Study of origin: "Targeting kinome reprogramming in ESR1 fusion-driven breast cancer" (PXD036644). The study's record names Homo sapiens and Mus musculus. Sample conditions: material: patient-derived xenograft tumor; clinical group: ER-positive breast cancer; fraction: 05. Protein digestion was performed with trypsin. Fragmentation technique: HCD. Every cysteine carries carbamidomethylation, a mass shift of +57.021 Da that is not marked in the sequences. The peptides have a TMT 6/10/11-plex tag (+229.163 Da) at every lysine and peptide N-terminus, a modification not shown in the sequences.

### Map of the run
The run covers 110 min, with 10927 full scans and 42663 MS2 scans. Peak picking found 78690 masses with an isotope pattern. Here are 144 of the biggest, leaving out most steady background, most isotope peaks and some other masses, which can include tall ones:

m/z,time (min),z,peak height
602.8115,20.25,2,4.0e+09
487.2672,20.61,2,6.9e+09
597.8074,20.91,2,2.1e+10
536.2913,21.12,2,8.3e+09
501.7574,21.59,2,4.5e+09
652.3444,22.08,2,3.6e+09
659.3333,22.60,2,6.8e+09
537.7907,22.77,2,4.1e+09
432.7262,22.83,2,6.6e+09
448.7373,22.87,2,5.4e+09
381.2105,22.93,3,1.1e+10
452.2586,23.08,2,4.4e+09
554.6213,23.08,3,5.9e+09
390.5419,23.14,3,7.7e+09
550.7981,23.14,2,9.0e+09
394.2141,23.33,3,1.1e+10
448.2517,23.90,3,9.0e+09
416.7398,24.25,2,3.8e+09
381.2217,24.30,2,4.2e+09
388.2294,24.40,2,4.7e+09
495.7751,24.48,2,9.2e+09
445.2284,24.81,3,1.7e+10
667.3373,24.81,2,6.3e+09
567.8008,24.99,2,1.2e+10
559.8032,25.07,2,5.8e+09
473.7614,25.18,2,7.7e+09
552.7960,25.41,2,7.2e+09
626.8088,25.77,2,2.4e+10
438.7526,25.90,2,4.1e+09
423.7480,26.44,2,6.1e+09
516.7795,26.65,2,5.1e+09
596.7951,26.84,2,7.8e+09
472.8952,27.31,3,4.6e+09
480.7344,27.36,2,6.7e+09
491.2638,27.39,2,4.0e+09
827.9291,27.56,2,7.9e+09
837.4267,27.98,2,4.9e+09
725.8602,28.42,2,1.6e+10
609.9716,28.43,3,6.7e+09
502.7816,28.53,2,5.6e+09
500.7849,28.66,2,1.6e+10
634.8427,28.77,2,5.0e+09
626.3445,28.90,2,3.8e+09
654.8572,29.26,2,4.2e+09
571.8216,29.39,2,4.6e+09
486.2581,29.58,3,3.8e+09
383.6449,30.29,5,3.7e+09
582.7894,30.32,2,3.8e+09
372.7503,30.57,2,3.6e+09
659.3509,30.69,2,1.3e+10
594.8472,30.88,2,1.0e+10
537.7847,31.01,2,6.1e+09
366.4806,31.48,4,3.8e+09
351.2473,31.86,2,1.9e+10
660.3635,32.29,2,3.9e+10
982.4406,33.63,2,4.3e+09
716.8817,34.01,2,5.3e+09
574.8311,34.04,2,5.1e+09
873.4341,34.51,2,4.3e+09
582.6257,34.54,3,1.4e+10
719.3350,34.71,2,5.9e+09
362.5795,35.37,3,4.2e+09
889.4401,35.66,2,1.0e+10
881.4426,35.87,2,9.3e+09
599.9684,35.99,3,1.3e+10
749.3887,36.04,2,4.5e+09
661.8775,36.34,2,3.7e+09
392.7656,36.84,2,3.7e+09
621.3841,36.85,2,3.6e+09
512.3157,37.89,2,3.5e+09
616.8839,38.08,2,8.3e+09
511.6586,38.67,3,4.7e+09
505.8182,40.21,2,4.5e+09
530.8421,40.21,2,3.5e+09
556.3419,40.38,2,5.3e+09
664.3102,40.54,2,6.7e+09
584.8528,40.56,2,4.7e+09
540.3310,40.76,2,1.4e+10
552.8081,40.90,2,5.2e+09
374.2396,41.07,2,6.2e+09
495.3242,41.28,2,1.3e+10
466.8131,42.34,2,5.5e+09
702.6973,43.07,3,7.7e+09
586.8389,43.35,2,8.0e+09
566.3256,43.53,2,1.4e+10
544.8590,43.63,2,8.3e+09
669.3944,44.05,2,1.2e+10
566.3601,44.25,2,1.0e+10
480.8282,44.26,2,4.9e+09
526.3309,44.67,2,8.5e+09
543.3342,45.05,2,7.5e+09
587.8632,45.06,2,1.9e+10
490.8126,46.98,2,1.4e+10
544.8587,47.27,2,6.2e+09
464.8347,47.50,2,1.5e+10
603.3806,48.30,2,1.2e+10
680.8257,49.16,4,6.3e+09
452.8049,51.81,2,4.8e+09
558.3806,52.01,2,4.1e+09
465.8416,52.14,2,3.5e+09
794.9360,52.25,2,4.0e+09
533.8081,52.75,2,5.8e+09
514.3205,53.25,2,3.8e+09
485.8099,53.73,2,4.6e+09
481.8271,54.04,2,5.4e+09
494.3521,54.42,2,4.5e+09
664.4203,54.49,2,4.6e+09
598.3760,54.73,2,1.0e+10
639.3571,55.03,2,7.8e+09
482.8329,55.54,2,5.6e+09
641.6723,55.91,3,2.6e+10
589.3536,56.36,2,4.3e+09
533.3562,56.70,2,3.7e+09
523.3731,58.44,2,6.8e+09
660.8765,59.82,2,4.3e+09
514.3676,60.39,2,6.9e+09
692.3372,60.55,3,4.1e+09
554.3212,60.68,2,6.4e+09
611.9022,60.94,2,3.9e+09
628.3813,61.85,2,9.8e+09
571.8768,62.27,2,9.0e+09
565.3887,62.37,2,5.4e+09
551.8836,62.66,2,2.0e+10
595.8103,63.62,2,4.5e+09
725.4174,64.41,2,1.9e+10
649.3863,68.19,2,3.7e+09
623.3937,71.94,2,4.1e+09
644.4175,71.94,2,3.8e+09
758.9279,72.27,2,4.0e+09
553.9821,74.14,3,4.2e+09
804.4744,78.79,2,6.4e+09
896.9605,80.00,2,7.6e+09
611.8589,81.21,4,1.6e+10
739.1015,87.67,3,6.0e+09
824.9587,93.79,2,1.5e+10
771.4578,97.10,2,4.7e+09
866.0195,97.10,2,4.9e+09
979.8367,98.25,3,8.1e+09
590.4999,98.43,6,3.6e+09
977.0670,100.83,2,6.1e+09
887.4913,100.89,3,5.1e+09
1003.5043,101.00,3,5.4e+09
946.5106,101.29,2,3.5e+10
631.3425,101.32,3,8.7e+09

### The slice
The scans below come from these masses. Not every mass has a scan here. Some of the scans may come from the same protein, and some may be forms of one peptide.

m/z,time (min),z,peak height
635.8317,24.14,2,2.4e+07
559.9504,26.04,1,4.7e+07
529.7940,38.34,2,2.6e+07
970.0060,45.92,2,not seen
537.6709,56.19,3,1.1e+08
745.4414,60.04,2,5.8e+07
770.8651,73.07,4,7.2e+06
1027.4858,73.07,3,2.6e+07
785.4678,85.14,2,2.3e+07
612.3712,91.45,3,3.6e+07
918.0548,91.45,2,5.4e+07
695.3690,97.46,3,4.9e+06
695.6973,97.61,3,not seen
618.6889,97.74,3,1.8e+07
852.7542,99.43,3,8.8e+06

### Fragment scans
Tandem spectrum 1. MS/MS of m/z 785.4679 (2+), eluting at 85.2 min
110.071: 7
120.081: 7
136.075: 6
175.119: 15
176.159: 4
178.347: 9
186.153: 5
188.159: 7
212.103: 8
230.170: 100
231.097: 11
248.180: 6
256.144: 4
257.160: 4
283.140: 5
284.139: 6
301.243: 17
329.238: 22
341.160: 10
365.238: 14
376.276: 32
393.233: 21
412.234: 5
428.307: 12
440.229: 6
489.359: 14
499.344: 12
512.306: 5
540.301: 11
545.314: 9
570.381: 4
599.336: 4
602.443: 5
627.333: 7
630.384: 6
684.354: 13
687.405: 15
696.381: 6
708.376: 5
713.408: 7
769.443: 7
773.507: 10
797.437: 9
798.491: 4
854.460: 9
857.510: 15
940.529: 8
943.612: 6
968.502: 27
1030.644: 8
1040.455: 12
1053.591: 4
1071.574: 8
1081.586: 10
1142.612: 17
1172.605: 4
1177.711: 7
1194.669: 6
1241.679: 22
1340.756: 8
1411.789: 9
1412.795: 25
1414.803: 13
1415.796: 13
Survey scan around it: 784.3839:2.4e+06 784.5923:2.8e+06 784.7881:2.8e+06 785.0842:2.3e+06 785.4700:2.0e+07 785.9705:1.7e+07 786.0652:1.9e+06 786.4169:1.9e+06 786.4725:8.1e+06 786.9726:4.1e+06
Rank 1: YFSGLGNIIK
ID confidence: 0.90
Source protein: Endonuclease 8-like 2 (NEIL2, Q969S2)
Assigned peaks: 120.081 [imm(F)]; 136.075 [imm(Y)]; 230.170 [tag ion]; 365.238 [a1]; 376.276 [y1]; 393.233 [b1]; 489.359 [y2]; 512.306 [a2]; 540.301 [b2]; 599.336 [a3]; 602.443 [y3]; 627.333 [b3]; 684.354 [b4]; 769.443 [a5]; 773.507 [y5]; 797.437 [b5]; 854.460 [b6]; 943.612 [y7]; 968.502 [b7]; 1030.644 [y8]; 1053.591 [a8]; 1081.586 [b8]; 1177.711 [y9]; 1194.669 [b9]
Likely interfering peptide: VVAMGVAPWGVVR (2+, m/z 785.46): 175.119 [y1]; 428.307 [b2]; 499.344 [b3]; 630.384 [b4]; 687.405 [b5]; 713.408 [y6]; 857.510 [b7]; 940.529 [y9]; 1071.574 [y10]; 1142.612 [y11]; 1241.679 [y12]

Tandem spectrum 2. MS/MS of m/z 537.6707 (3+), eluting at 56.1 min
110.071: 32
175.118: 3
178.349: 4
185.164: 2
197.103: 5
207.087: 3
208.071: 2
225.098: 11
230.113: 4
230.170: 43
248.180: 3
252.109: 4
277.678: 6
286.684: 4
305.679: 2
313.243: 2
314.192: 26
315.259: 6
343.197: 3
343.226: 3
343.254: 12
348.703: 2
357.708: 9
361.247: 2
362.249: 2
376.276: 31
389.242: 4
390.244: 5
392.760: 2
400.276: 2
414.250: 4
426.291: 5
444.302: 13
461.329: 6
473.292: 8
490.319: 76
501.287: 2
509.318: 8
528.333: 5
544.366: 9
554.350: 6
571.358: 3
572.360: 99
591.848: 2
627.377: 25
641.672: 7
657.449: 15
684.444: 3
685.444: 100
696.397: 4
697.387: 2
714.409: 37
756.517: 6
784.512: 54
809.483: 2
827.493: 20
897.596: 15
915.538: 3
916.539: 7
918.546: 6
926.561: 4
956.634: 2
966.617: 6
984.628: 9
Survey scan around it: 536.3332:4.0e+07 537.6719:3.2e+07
Rank 1: ITQLVLSHNK
ID confidence: 0.99
Source protein: Ras suppressor protein 1 (RSU1, Q15404)
Assigned peaks: 110.071 [imm(H)]; 197.103 [internal SH-CO]; 207.087 [internal SH-H2O]; 225.098 [internal SH]; 230.113 [internal TQ]; 230.170 [tag ion]; 252.109 [internal HN]; 305.679 [y3-NH3^2+]; 314.192 [y3^2+]; 315.259 [a1]; 343.197 [internal TQL]; 343.254 [b1]; 348.703 [y4-H2O^2+]; 357.708 [y4^2+]; 376.276 [y1]; 414.250 [y5^2+]; 426.291 [b2-H2O]; 444.302 [b2]; 473.292 [y2-NH3]; 490.319 [y2]; 544.366 [a3]; 554.350 [b3-H2O]; 572.360 [b3]; 627.377 [y3]; 657.449 [a4]; 685.444 [b4]; 696.397 [y4-H2O]; 697.387 [y4-NH3]; 714.409 [y4]; 756.517 [a5]; 784.512 [b5]; 809.483 [y5-H2O]; 827.493 [y5]; 897.596 [b6]; 926.561 [y6]; 956.634 [a7]; 966.617 [b7-H2O]; 984.628 [b7]

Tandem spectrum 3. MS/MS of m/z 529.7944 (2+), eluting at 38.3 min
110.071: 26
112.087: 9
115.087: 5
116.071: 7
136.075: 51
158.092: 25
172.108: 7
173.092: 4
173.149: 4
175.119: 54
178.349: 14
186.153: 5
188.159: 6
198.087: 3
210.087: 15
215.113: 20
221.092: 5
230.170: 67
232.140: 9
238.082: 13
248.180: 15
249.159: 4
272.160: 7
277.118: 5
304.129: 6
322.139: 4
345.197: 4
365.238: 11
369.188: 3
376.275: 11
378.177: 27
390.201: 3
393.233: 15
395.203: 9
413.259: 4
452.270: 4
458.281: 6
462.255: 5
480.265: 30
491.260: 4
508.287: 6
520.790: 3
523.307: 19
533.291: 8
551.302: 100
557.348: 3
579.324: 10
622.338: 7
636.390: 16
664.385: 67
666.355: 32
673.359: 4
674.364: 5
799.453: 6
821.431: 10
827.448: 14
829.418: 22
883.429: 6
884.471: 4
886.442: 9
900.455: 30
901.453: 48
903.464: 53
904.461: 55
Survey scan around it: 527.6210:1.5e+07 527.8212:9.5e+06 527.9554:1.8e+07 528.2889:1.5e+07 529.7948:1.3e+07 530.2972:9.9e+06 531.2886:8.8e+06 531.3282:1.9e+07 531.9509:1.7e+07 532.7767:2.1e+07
Rank 1: YSAIYGR
ID confidence: 0.99
Source protein: NGFI-A-binding protein 1 (NAB1, Q13506)
Assigned peaks: 112.087 [imm(R-NH3)]; 136.075 [imm(Y)]; 158.092 [y1-NH3]; 175.119 [y1]; 215.113 [y2-NH3]; 221.092 [internal YG]; 230.170 [tag ion]; 232.140 [y2]; 272.160 [internal SAI]; 365.238 [a1]; 378.177 [y3-NH3]; 393.233 [b1]; 395.203 [y3]; 452.270 [a2]; 462.255 [b2-H2O]; 480.265 [b2]; 491.260 [y4-NH3]; 508.287 [y4]; 520.790 [precursor-H2O^2+]; 523.307 [a3]; 533.291 [b3-H2O]; 551.302 [b3]; 579.324 [y5]; 636.390 [a4]; 664.385 [b4]; 666.355 [y6]; 799.453 [a5]; 827.448 [b5]; 884.471 [b6]

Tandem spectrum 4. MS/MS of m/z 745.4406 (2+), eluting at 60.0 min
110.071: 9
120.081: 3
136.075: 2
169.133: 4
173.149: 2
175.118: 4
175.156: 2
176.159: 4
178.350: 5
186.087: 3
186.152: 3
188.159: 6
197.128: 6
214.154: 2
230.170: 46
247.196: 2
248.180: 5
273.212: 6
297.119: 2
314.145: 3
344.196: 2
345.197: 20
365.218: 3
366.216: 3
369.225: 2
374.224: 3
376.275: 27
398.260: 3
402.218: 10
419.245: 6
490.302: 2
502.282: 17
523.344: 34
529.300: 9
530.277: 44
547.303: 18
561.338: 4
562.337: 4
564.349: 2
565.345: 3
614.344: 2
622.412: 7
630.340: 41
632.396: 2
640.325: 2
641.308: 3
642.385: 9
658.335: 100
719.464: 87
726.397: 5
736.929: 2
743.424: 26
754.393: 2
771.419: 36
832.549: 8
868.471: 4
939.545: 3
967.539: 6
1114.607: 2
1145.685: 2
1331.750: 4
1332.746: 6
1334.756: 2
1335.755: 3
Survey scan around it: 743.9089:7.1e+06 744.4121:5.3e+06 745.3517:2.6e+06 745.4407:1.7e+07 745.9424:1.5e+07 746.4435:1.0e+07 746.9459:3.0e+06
Rank 1: DGQQIPVFK
ID confidence: 0.99
Source protein: Cytochrome c oxidase assembly factor 1 homolog (COA1, Q9GZY4)
Assigned peaks: 120.081 [imm(F)]; 169.133 [internal PV-CO]; 186.087 [internal GQ]; 197.128 [internal PV]; 230.170 [tag ion]; 314.145 [internal GQQ]; 344.196 [internal PVF]; 345.197 [b1]; 374.224 [a2]; 376.275 [y1]; 402.218 [b2]; 502.282 [a3]; 523.344 [y2]; 530.277 [b3]; 622.412 [y3]; 630.340 [a4]; 640.325 [b4-H2O]; 641.308 [b4-NH3]; 658.335 [b4]; 719.464 [y4]; 736.929 [precursor-NH3^2+]; 743.424 [a5]; 754.393 [b5-NH3]; 771.419 [b5]; 832.549 [y5]; 868.471 [b6]; 939.545 [a7]; 967.539 [b7]; 1114.607 [b8]; 1145.685 [y8]

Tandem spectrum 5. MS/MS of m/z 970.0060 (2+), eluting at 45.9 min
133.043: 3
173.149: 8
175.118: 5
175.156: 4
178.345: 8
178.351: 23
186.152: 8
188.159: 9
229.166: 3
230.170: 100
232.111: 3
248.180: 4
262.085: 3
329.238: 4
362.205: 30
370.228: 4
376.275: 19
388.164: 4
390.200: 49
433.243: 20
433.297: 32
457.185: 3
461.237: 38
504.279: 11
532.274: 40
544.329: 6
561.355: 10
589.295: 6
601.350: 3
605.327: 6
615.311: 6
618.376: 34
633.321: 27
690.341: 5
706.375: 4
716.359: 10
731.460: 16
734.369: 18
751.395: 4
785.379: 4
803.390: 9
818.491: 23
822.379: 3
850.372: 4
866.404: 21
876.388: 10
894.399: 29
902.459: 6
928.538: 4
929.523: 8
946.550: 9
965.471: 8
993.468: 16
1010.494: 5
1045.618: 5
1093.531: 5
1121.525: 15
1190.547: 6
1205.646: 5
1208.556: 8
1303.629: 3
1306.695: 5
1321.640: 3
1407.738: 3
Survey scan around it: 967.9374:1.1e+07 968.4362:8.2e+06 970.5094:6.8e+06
Rank 1: CAATTCVQSLGQGK
ID confidence: 0.99
Source protein: NGFI-A-binding protein 1 (NAB1, Q13506)
Assigned peaks: 133.043 [imm(C(cam))]; 230.170 [tag ion]; 262.085 [internal TC]; 362.205 [a1]; 376.275 [y1]; 388.164 [internal CVQ]; 390.200 [b1]; 433.243 [a2]; 433.297 [y2]; 461.237 [b2]; 504.279 [a3]; 532.274 [b3]; 544.329 [y3-NH3]; 561.355 [y3]; 601.350 [y4-NH3]; 605.327 [a4]; 615.311 [b4-H2O]; 618.376 [y4]; 633.321 [b4]; 706.375 [a5]; 716.359 [b5-H2O]; 731.460 [y5]; 734.369 [b5]; 818.491 [y6]; 866.404 [a6]; 876.388 [b6-H2O]; 894.399 [b6]; 928.538 [y7-H2O]; 929.523 [y7-NH3]; 946.550 [y7]; 965.471 [a7]; 993.468 [b7]; 1045.618 [y8]; 1093.531 [a8]; 1121.525 [b8]; 1190.547 [b9-H2O]; 1205.646 [y9]; 1208.556 [b9]; 1303.629 [b10-H2O]; 1306.695 [y10]; 1321.640 [b10]; 1407.738 [y11]

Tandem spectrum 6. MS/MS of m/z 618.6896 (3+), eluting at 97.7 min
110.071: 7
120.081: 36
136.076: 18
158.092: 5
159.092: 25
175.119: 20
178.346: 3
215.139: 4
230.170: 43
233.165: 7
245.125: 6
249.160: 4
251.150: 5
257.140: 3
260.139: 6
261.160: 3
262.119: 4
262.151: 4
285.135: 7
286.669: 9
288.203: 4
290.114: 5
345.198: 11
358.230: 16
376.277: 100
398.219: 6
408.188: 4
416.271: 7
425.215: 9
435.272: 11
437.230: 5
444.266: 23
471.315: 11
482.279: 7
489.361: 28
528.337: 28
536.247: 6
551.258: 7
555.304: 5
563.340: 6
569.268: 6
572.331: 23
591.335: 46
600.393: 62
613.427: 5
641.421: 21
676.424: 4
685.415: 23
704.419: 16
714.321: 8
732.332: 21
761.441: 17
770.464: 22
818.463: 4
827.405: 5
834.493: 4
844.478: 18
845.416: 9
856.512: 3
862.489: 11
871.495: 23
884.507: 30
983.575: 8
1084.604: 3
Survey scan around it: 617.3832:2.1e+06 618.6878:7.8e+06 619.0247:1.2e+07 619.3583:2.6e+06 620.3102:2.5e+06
Rank 1: QIGLENVWLHFIR
ID confidence: 0.99
Source protein: Procollagen-lysine,2-oxoglutarate 5-dioxygenase 2 (Plod2, Q9R0B9, Mus musculus)
Assigned peaks: 110.071 [imm(H)]; 120.081 [imm(F)]; 158.092 [y1-NH3]; 159.092 [imm(W)]; 175.119 [y1]; 230.170 [tag ion]; 286.669 [y4^2+]; 288.203 [y2]; 358.230 [b1]; 398.219 [internal LHF]; 435.272 [y3]; 437.230 [internal WLH]; 471.315 [b2]; 528.337 [b3]; 555.304 [y4-NH3]; 572.331 [y4]; 613.427 [a4]; 641.421 [b4]; 685.415 [y5]; 770.464 [b5]; 856.512 [a6]; 871.495 [y6]; 884.507 [b6]; 983.575 [b7]; 1084.604 [y8]

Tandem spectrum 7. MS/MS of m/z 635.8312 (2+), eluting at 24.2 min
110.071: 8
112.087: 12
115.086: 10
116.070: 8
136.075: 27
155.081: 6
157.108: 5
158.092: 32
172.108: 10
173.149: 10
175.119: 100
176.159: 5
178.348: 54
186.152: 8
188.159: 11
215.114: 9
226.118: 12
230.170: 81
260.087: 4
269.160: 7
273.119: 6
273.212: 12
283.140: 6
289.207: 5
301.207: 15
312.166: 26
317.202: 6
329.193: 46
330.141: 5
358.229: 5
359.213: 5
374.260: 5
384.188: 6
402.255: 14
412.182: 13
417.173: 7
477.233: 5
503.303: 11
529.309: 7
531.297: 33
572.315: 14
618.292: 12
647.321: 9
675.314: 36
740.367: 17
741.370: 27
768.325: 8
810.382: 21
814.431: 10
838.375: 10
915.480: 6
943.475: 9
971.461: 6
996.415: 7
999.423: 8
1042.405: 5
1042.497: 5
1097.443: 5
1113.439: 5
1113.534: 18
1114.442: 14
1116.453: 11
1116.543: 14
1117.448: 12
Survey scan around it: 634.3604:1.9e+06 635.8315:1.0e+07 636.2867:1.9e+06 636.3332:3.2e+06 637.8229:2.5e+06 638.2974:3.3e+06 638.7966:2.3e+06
Rank 1: ATEPQGEPGR
ID confidence: 0.95
Source protein: Rab11 family-interacting protein 5 (Rab11fip5, Q6ZQ33, Mus musculus)
Assigned peaks: 112.087 [imm(R-NH3)]; 157.108 [y1-H2O]; 158.092 [y1-NH3]; 175.119 [y1]; 215.114 [y2-NH3]; 230.170 [tag ion]; 273.212 [a1]; 283.140 [internal PQG]; 301.207 [b1]; 312.166 [y3-NH3]; 329.193 [y3]; 374.260 [a2]; 402.255 [b2]; 412.182 [internal EPQG]; 503.303 [a3]; 531.297 [b3]; 740.367 [y7]

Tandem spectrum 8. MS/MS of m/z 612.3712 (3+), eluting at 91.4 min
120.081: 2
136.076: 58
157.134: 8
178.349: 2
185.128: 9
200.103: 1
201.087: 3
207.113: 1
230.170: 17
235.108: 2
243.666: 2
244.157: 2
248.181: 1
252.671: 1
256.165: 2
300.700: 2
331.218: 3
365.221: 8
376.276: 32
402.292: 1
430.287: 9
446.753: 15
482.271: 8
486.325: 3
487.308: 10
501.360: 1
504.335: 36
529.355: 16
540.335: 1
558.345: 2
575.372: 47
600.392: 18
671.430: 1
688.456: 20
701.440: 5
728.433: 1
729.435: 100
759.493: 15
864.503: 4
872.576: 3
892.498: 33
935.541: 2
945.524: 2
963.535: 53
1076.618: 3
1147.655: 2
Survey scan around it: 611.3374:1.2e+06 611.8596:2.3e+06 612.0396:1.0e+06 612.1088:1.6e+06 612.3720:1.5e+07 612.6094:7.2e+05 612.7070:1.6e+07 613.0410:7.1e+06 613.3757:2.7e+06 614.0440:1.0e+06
Rank 1: TVVAEYAIALAQK
ID confidence: 0.99
Source protein: Superkiller complex protein 2 (SKIC2, Q15477)
Assigned peaks: 136.076 [imm(Y)]; 157.134 [internal AI-CO]; 185.128 [internal AI]; 200.103 [internal AQ]; 201.087 [internal AE]; 207.113 [internal YA-CO]; 230.170 [tag ion]; 235.108 [internal YA]; 244.157 [y2-NH3^2+]; 252.671 [y2^2+]; 256.165 [internal AIA]; 331.218 [b1]; 376.276 [y1]; 402.292 [a2]; 430.287 [b2]; 486.325 [y2-H2O]; 487.308 [y2-NH3]; 501.360 [a3]; 504.335 [y2]; 529.355 [b3]; 558.345 [y3-NH3]; 575.372 [y3]; 600.392 [b4]; 671.430 [y4-NH3]; 688.456 [y4]; 701.440 [a5]; 729.435 [b5]; 759.493 [y5]; 864.503 [a6]; 872.576 [y6]; 892.498 [b6]; 935.541 [a7]; 945.524 [b7-H2O]; 963.535 [b7]; 1076.618 [b8]; 1147.655 [b9]

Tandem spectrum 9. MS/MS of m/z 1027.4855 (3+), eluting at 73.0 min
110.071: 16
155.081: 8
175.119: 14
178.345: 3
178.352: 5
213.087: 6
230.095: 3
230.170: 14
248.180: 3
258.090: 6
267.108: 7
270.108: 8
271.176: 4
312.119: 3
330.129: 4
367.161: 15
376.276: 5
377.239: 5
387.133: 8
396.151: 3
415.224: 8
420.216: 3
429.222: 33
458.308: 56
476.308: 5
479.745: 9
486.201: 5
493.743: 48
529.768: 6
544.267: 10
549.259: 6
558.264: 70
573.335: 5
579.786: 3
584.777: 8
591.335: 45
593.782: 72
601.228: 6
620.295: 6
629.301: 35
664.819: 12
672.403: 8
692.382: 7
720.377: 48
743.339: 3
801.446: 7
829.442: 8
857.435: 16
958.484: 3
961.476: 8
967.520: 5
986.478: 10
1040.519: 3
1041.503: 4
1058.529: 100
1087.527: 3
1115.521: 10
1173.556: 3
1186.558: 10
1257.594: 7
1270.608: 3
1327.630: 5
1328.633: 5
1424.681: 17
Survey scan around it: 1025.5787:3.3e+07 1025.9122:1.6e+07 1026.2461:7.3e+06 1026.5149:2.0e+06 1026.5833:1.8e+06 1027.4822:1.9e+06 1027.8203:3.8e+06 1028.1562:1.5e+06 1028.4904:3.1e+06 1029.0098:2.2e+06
Rank 1: FVDEHEEAAAAAGEPGPDPCEVDGLLR
ID confidence: 0.99
Source protein: Actin-related protein 2/3 complex subunit 5-like protein (Arpc5l, Q9D898, Mus musculus)
Assigned peaks: 110.071 [imm(H)]; 155.081 [internal PG]; 175.119 [y1]; 213.087 [internal PD]; 230.095 [internal PC-CO]; 230.170 [tag ion]; 258.090 [internal PC]; 267.108 [internal EH]; 270.108 [internal GPD]; 271.176 [y2-NH3]; 312.119 [internal EEA-H2O]; 330.129 [internal EEA]; 367.161 [internal PGPD]; 377.239 [b1]; 387.133 [internal PCE]; 396.151 [internal EHE]; 420.216 [b5-H2O^2+]; 429.222 [b5^2+]; 458.308 [y4]; 476.308 [b2]; 486.201 [internal PCEV]; 493.743 [b6^2+]; 529.768 [y9^2+]; 549.259 [b7-H2O^2+]; 558.264 [b7^2+]; 573.335 [y5]; 584.777 [b8-H2O^2+]; 591.335 [b3]; 593.782 [b8^2+]; 601.228 [internal PCEVD]; 620.295 [b9-H2O^2+]; 629.301 [b9^2+]; 664.819 [b10^2+]; 672.403 [y6]; 692.382 [a4]; 720.377 [b4]; 801.446 [y7]; 829.442 [a5]; 857.435 [b5]; 958.484 [a6]; 961.476 [y8]; 986.478 [b6]; 1040.519 [y9-H2O]; 1041.503 [y9-NH3]; 1058.529 [y9]; 1087.527 [a7]; 1115.521 [b7]; 1173.556 [y10]; 1186.558 [b8]; 1257.594 [b9]; 1270.608 [y11]; 1327.630 [y12]; 1328.633 [b10]; 1424.681 [y13]

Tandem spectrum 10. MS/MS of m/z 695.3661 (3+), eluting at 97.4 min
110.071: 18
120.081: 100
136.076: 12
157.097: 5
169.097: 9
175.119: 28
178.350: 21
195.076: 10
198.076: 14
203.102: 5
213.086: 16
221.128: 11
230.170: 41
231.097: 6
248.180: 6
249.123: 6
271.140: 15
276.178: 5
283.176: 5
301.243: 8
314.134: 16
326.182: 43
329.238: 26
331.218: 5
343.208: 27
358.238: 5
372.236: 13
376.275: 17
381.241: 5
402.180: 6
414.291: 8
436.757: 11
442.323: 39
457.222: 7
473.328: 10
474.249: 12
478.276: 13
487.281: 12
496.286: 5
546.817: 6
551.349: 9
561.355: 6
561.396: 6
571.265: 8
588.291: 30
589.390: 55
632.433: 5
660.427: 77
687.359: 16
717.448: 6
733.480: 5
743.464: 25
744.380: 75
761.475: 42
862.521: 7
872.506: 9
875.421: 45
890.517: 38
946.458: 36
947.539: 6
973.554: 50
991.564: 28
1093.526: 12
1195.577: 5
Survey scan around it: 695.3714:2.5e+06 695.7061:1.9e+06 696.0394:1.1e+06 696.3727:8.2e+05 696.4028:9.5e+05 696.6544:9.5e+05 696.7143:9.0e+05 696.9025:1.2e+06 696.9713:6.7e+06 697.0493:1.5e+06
Rank 1: VLFATETFAMGVNMPAR
ID confidence: 0.99
Source protein: Superkiller complex protein 2 (SKIC2, Q15477)
Assigned peaks: 120.081 [imm(F)]; 157.097 [internal GV]; 169.097 [internal PA]; 175.119 [y1]; 203.102 [internal TE-CO]; 213.086 [internal TE-H2O]; 221.128 [internal TF-CO]; 230.170 [tag ion]; 231.097 [internal TE]; 249.123 [internal TF]; 271.140 [internal GVN]; 301.243 [a1]; 326.182 [y3-NH3]; 329.238 [b1]; 343.208 [y3]; 402.180 [internal MGVN]; 442.323 [b2]; 457.222 [y4-NH3]; 474.249 [y4]; 561.396 [a3]; 571.265 [y5-NH3]; 588.291 [y5]; 589.390 [b3]; 632.433 [a4]; 660.427 [b4]; 687.359 [y6]; 733.480 [a5]; 743.464 [b5-H2O]; 744.380 [y7]; 761.475 [b5]; 862.521 [a6]; 872.506 [b6-H2O]; 875.421 [y8]; 890.517 [b6]; 946.458 [y9]; 973.554 [b7-H2O]; 991.564 [b7]; 1093.526 [y10]

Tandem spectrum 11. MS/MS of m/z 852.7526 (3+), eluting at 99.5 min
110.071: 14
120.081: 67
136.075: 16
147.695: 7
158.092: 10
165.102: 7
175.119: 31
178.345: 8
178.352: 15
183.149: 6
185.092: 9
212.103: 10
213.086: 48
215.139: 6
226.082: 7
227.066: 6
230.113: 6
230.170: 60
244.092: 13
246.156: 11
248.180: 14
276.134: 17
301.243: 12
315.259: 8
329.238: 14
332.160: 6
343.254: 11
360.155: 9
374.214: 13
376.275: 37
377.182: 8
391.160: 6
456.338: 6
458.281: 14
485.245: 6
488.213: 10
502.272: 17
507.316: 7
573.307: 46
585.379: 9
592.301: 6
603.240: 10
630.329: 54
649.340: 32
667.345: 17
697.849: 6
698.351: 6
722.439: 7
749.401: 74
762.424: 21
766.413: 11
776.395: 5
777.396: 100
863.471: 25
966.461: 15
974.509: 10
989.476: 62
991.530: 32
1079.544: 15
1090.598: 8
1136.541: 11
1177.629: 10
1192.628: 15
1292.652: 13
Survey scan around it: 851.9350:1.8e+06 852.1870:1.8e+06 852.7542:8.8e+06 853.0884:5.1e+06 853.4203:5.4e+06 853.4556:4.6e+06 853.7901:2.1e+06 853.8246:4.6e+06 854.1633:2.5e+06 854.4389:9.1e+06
Rank 1: VEDGFPDFQDSVQTLFQQAR
ID confidence: 0.99
Source protein: NGFI-A-binding protein 1 (NAB1, Q13506)
Assigned peaks: 120.081 [imm(F)]; 158.092 [y1-NH3]; 175.119 [y1]; 185.092 [internal PD-CO]; 212.103 [internal QT-H2O]; 213.086 [internal PD]; 215.139 [internal TL]; 230.113 [internal QT]; 230.170 [tag ion]; 244.092 [internal QD]; 246.156 [y2]; 276.134 [internal FQ]; 301.243 [a1]; 329.238 [b1]; 360.155 [internal FPD]; 374.214 [y3]; 391.160 [internal DFQ]; 458.281 [b2]; 485.245 [y4-NH3]; 488.213 [internal PDFQ]; 502.272 [y4]; 573.307 [b3]; 603.240 [internal PDFQD]; 630.329 [b4]; 649.340 [y5]; 749.401 [a5]; 762.424 [y6]; 777.396 [b5]; 863.471 [y7]; 974.509 [y8-NH3]; 989.476 [b7]; 991.530 [y8]; 1090.598 [y9]; 1136.541 [b8]; 1177.629 [y10]; 1292.652 [y11]

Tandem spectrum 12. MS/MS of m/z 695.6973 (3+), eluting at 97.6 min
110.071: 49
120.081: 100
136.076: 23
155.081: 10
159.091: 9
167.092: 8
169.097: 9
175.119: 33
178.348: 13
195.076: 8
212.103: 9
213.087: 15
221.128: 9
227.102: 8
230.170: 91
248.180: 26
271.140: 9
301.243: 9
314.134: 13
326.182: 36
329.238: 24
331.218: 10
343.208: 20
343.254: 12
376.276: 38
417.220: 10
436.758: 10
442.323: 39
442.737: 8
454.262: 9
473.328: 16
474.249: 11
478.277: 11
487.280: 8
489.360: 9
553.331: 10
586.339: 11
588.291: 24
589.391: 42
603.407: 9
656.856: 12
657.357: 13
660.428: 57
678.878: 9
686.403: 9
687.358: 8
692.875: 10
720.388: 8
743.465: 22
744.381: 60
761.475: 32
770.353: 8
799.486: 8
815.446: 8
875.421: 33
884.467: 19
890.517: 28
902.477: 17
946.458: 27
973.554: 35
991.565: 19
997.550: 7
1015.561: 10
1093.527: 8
Rank 1: VLFATETFAMGVNMPAR at M+1
ID confidence: 0.99
Source protein: Superkiller complex protein 2 (SKIC2, Q15477)
Assigned peaks: 120.081 [imm(F)]; 169.097 [internal PA]; 175.119 [y1]; 230.170 [tag ion]; 271.140 [internal GVN]; 301.243 [a1]; 326.182 [y3-NH3]; 329.238 [b1]; 343.208 [y3]; 442.323 [b2]; 474.249 [y4]; 588.291 [y5]; 589.391 [b3]; 660.428 [b4]; 687.358 [y6]; 743.465 [b5-H2O]; 744.381 [y7]; 761.475 [b5]; 875.421 [y8]; 890.517 [b6]; 946.458 [y9]; 973.554 [b7-H2O]; 991.565 [b7]; 1093.527 [y10]

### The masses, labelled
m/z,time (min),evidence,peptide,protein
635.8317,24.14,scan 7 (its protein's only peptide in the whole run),ATEPQGEPGR,Rab11fip5 (rests on one peptide)
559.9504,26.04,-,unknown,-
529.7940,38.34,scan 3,YSAIYGR,NAB1
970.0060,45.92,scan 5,CAATTCVQSLGQGK,NAB1
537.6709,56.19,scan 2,ITQLVLSHNK,RSU1
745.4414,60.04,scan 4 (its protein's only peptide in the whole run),DGQQIPVFK,COA1 (rests on one peptide)
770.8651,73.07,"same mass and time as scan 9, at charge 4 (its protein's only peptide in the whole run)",FVDEHEEAAAAAGEPGPDPCEVDGLLR,Arpc5l (rests on one peptide)
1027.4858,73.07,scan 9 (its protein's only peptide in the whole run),FVDEHEEAAAAAGEPGPDPCEVDGLLR,Arpc5l (rests on one peptide)
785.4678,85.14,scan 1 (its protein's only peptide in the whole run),YFSGLGNIIK,NEIL2 (rests on one peptide)
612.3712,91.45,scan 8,TVVAEYAIALAQK,SKIC2
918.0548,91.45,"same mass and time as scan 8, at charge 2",TVVAEYAIALAQK,SKIC2
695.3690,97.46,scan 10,VLFATETFAMGVNMPAR,SKIC2
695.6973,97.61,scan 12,VLFATETFAMGVNMPAR at M+1,SKIC2
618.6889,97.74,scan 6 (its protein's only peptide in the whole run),QIGLENVWLHFIR,Plod2 (rests on one peptide)
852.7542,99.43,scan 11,VEDGFPDFQDSVQTLFQQAR,NAB1

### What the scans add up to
- Scans 3, 5 and 11: 3 peptides of NGFI-A-binding protein 1 (NAB1, Q13506). These scans cover residues 130-143, 252-258 and 334-353 of its 487 residues.
- Scans 8, 10 and 12: 2 peptides of Superkiller complex protein 2 (SKIC2, Q15477). These scans cover residues 339-351 and 658-674 of its 1246 residues.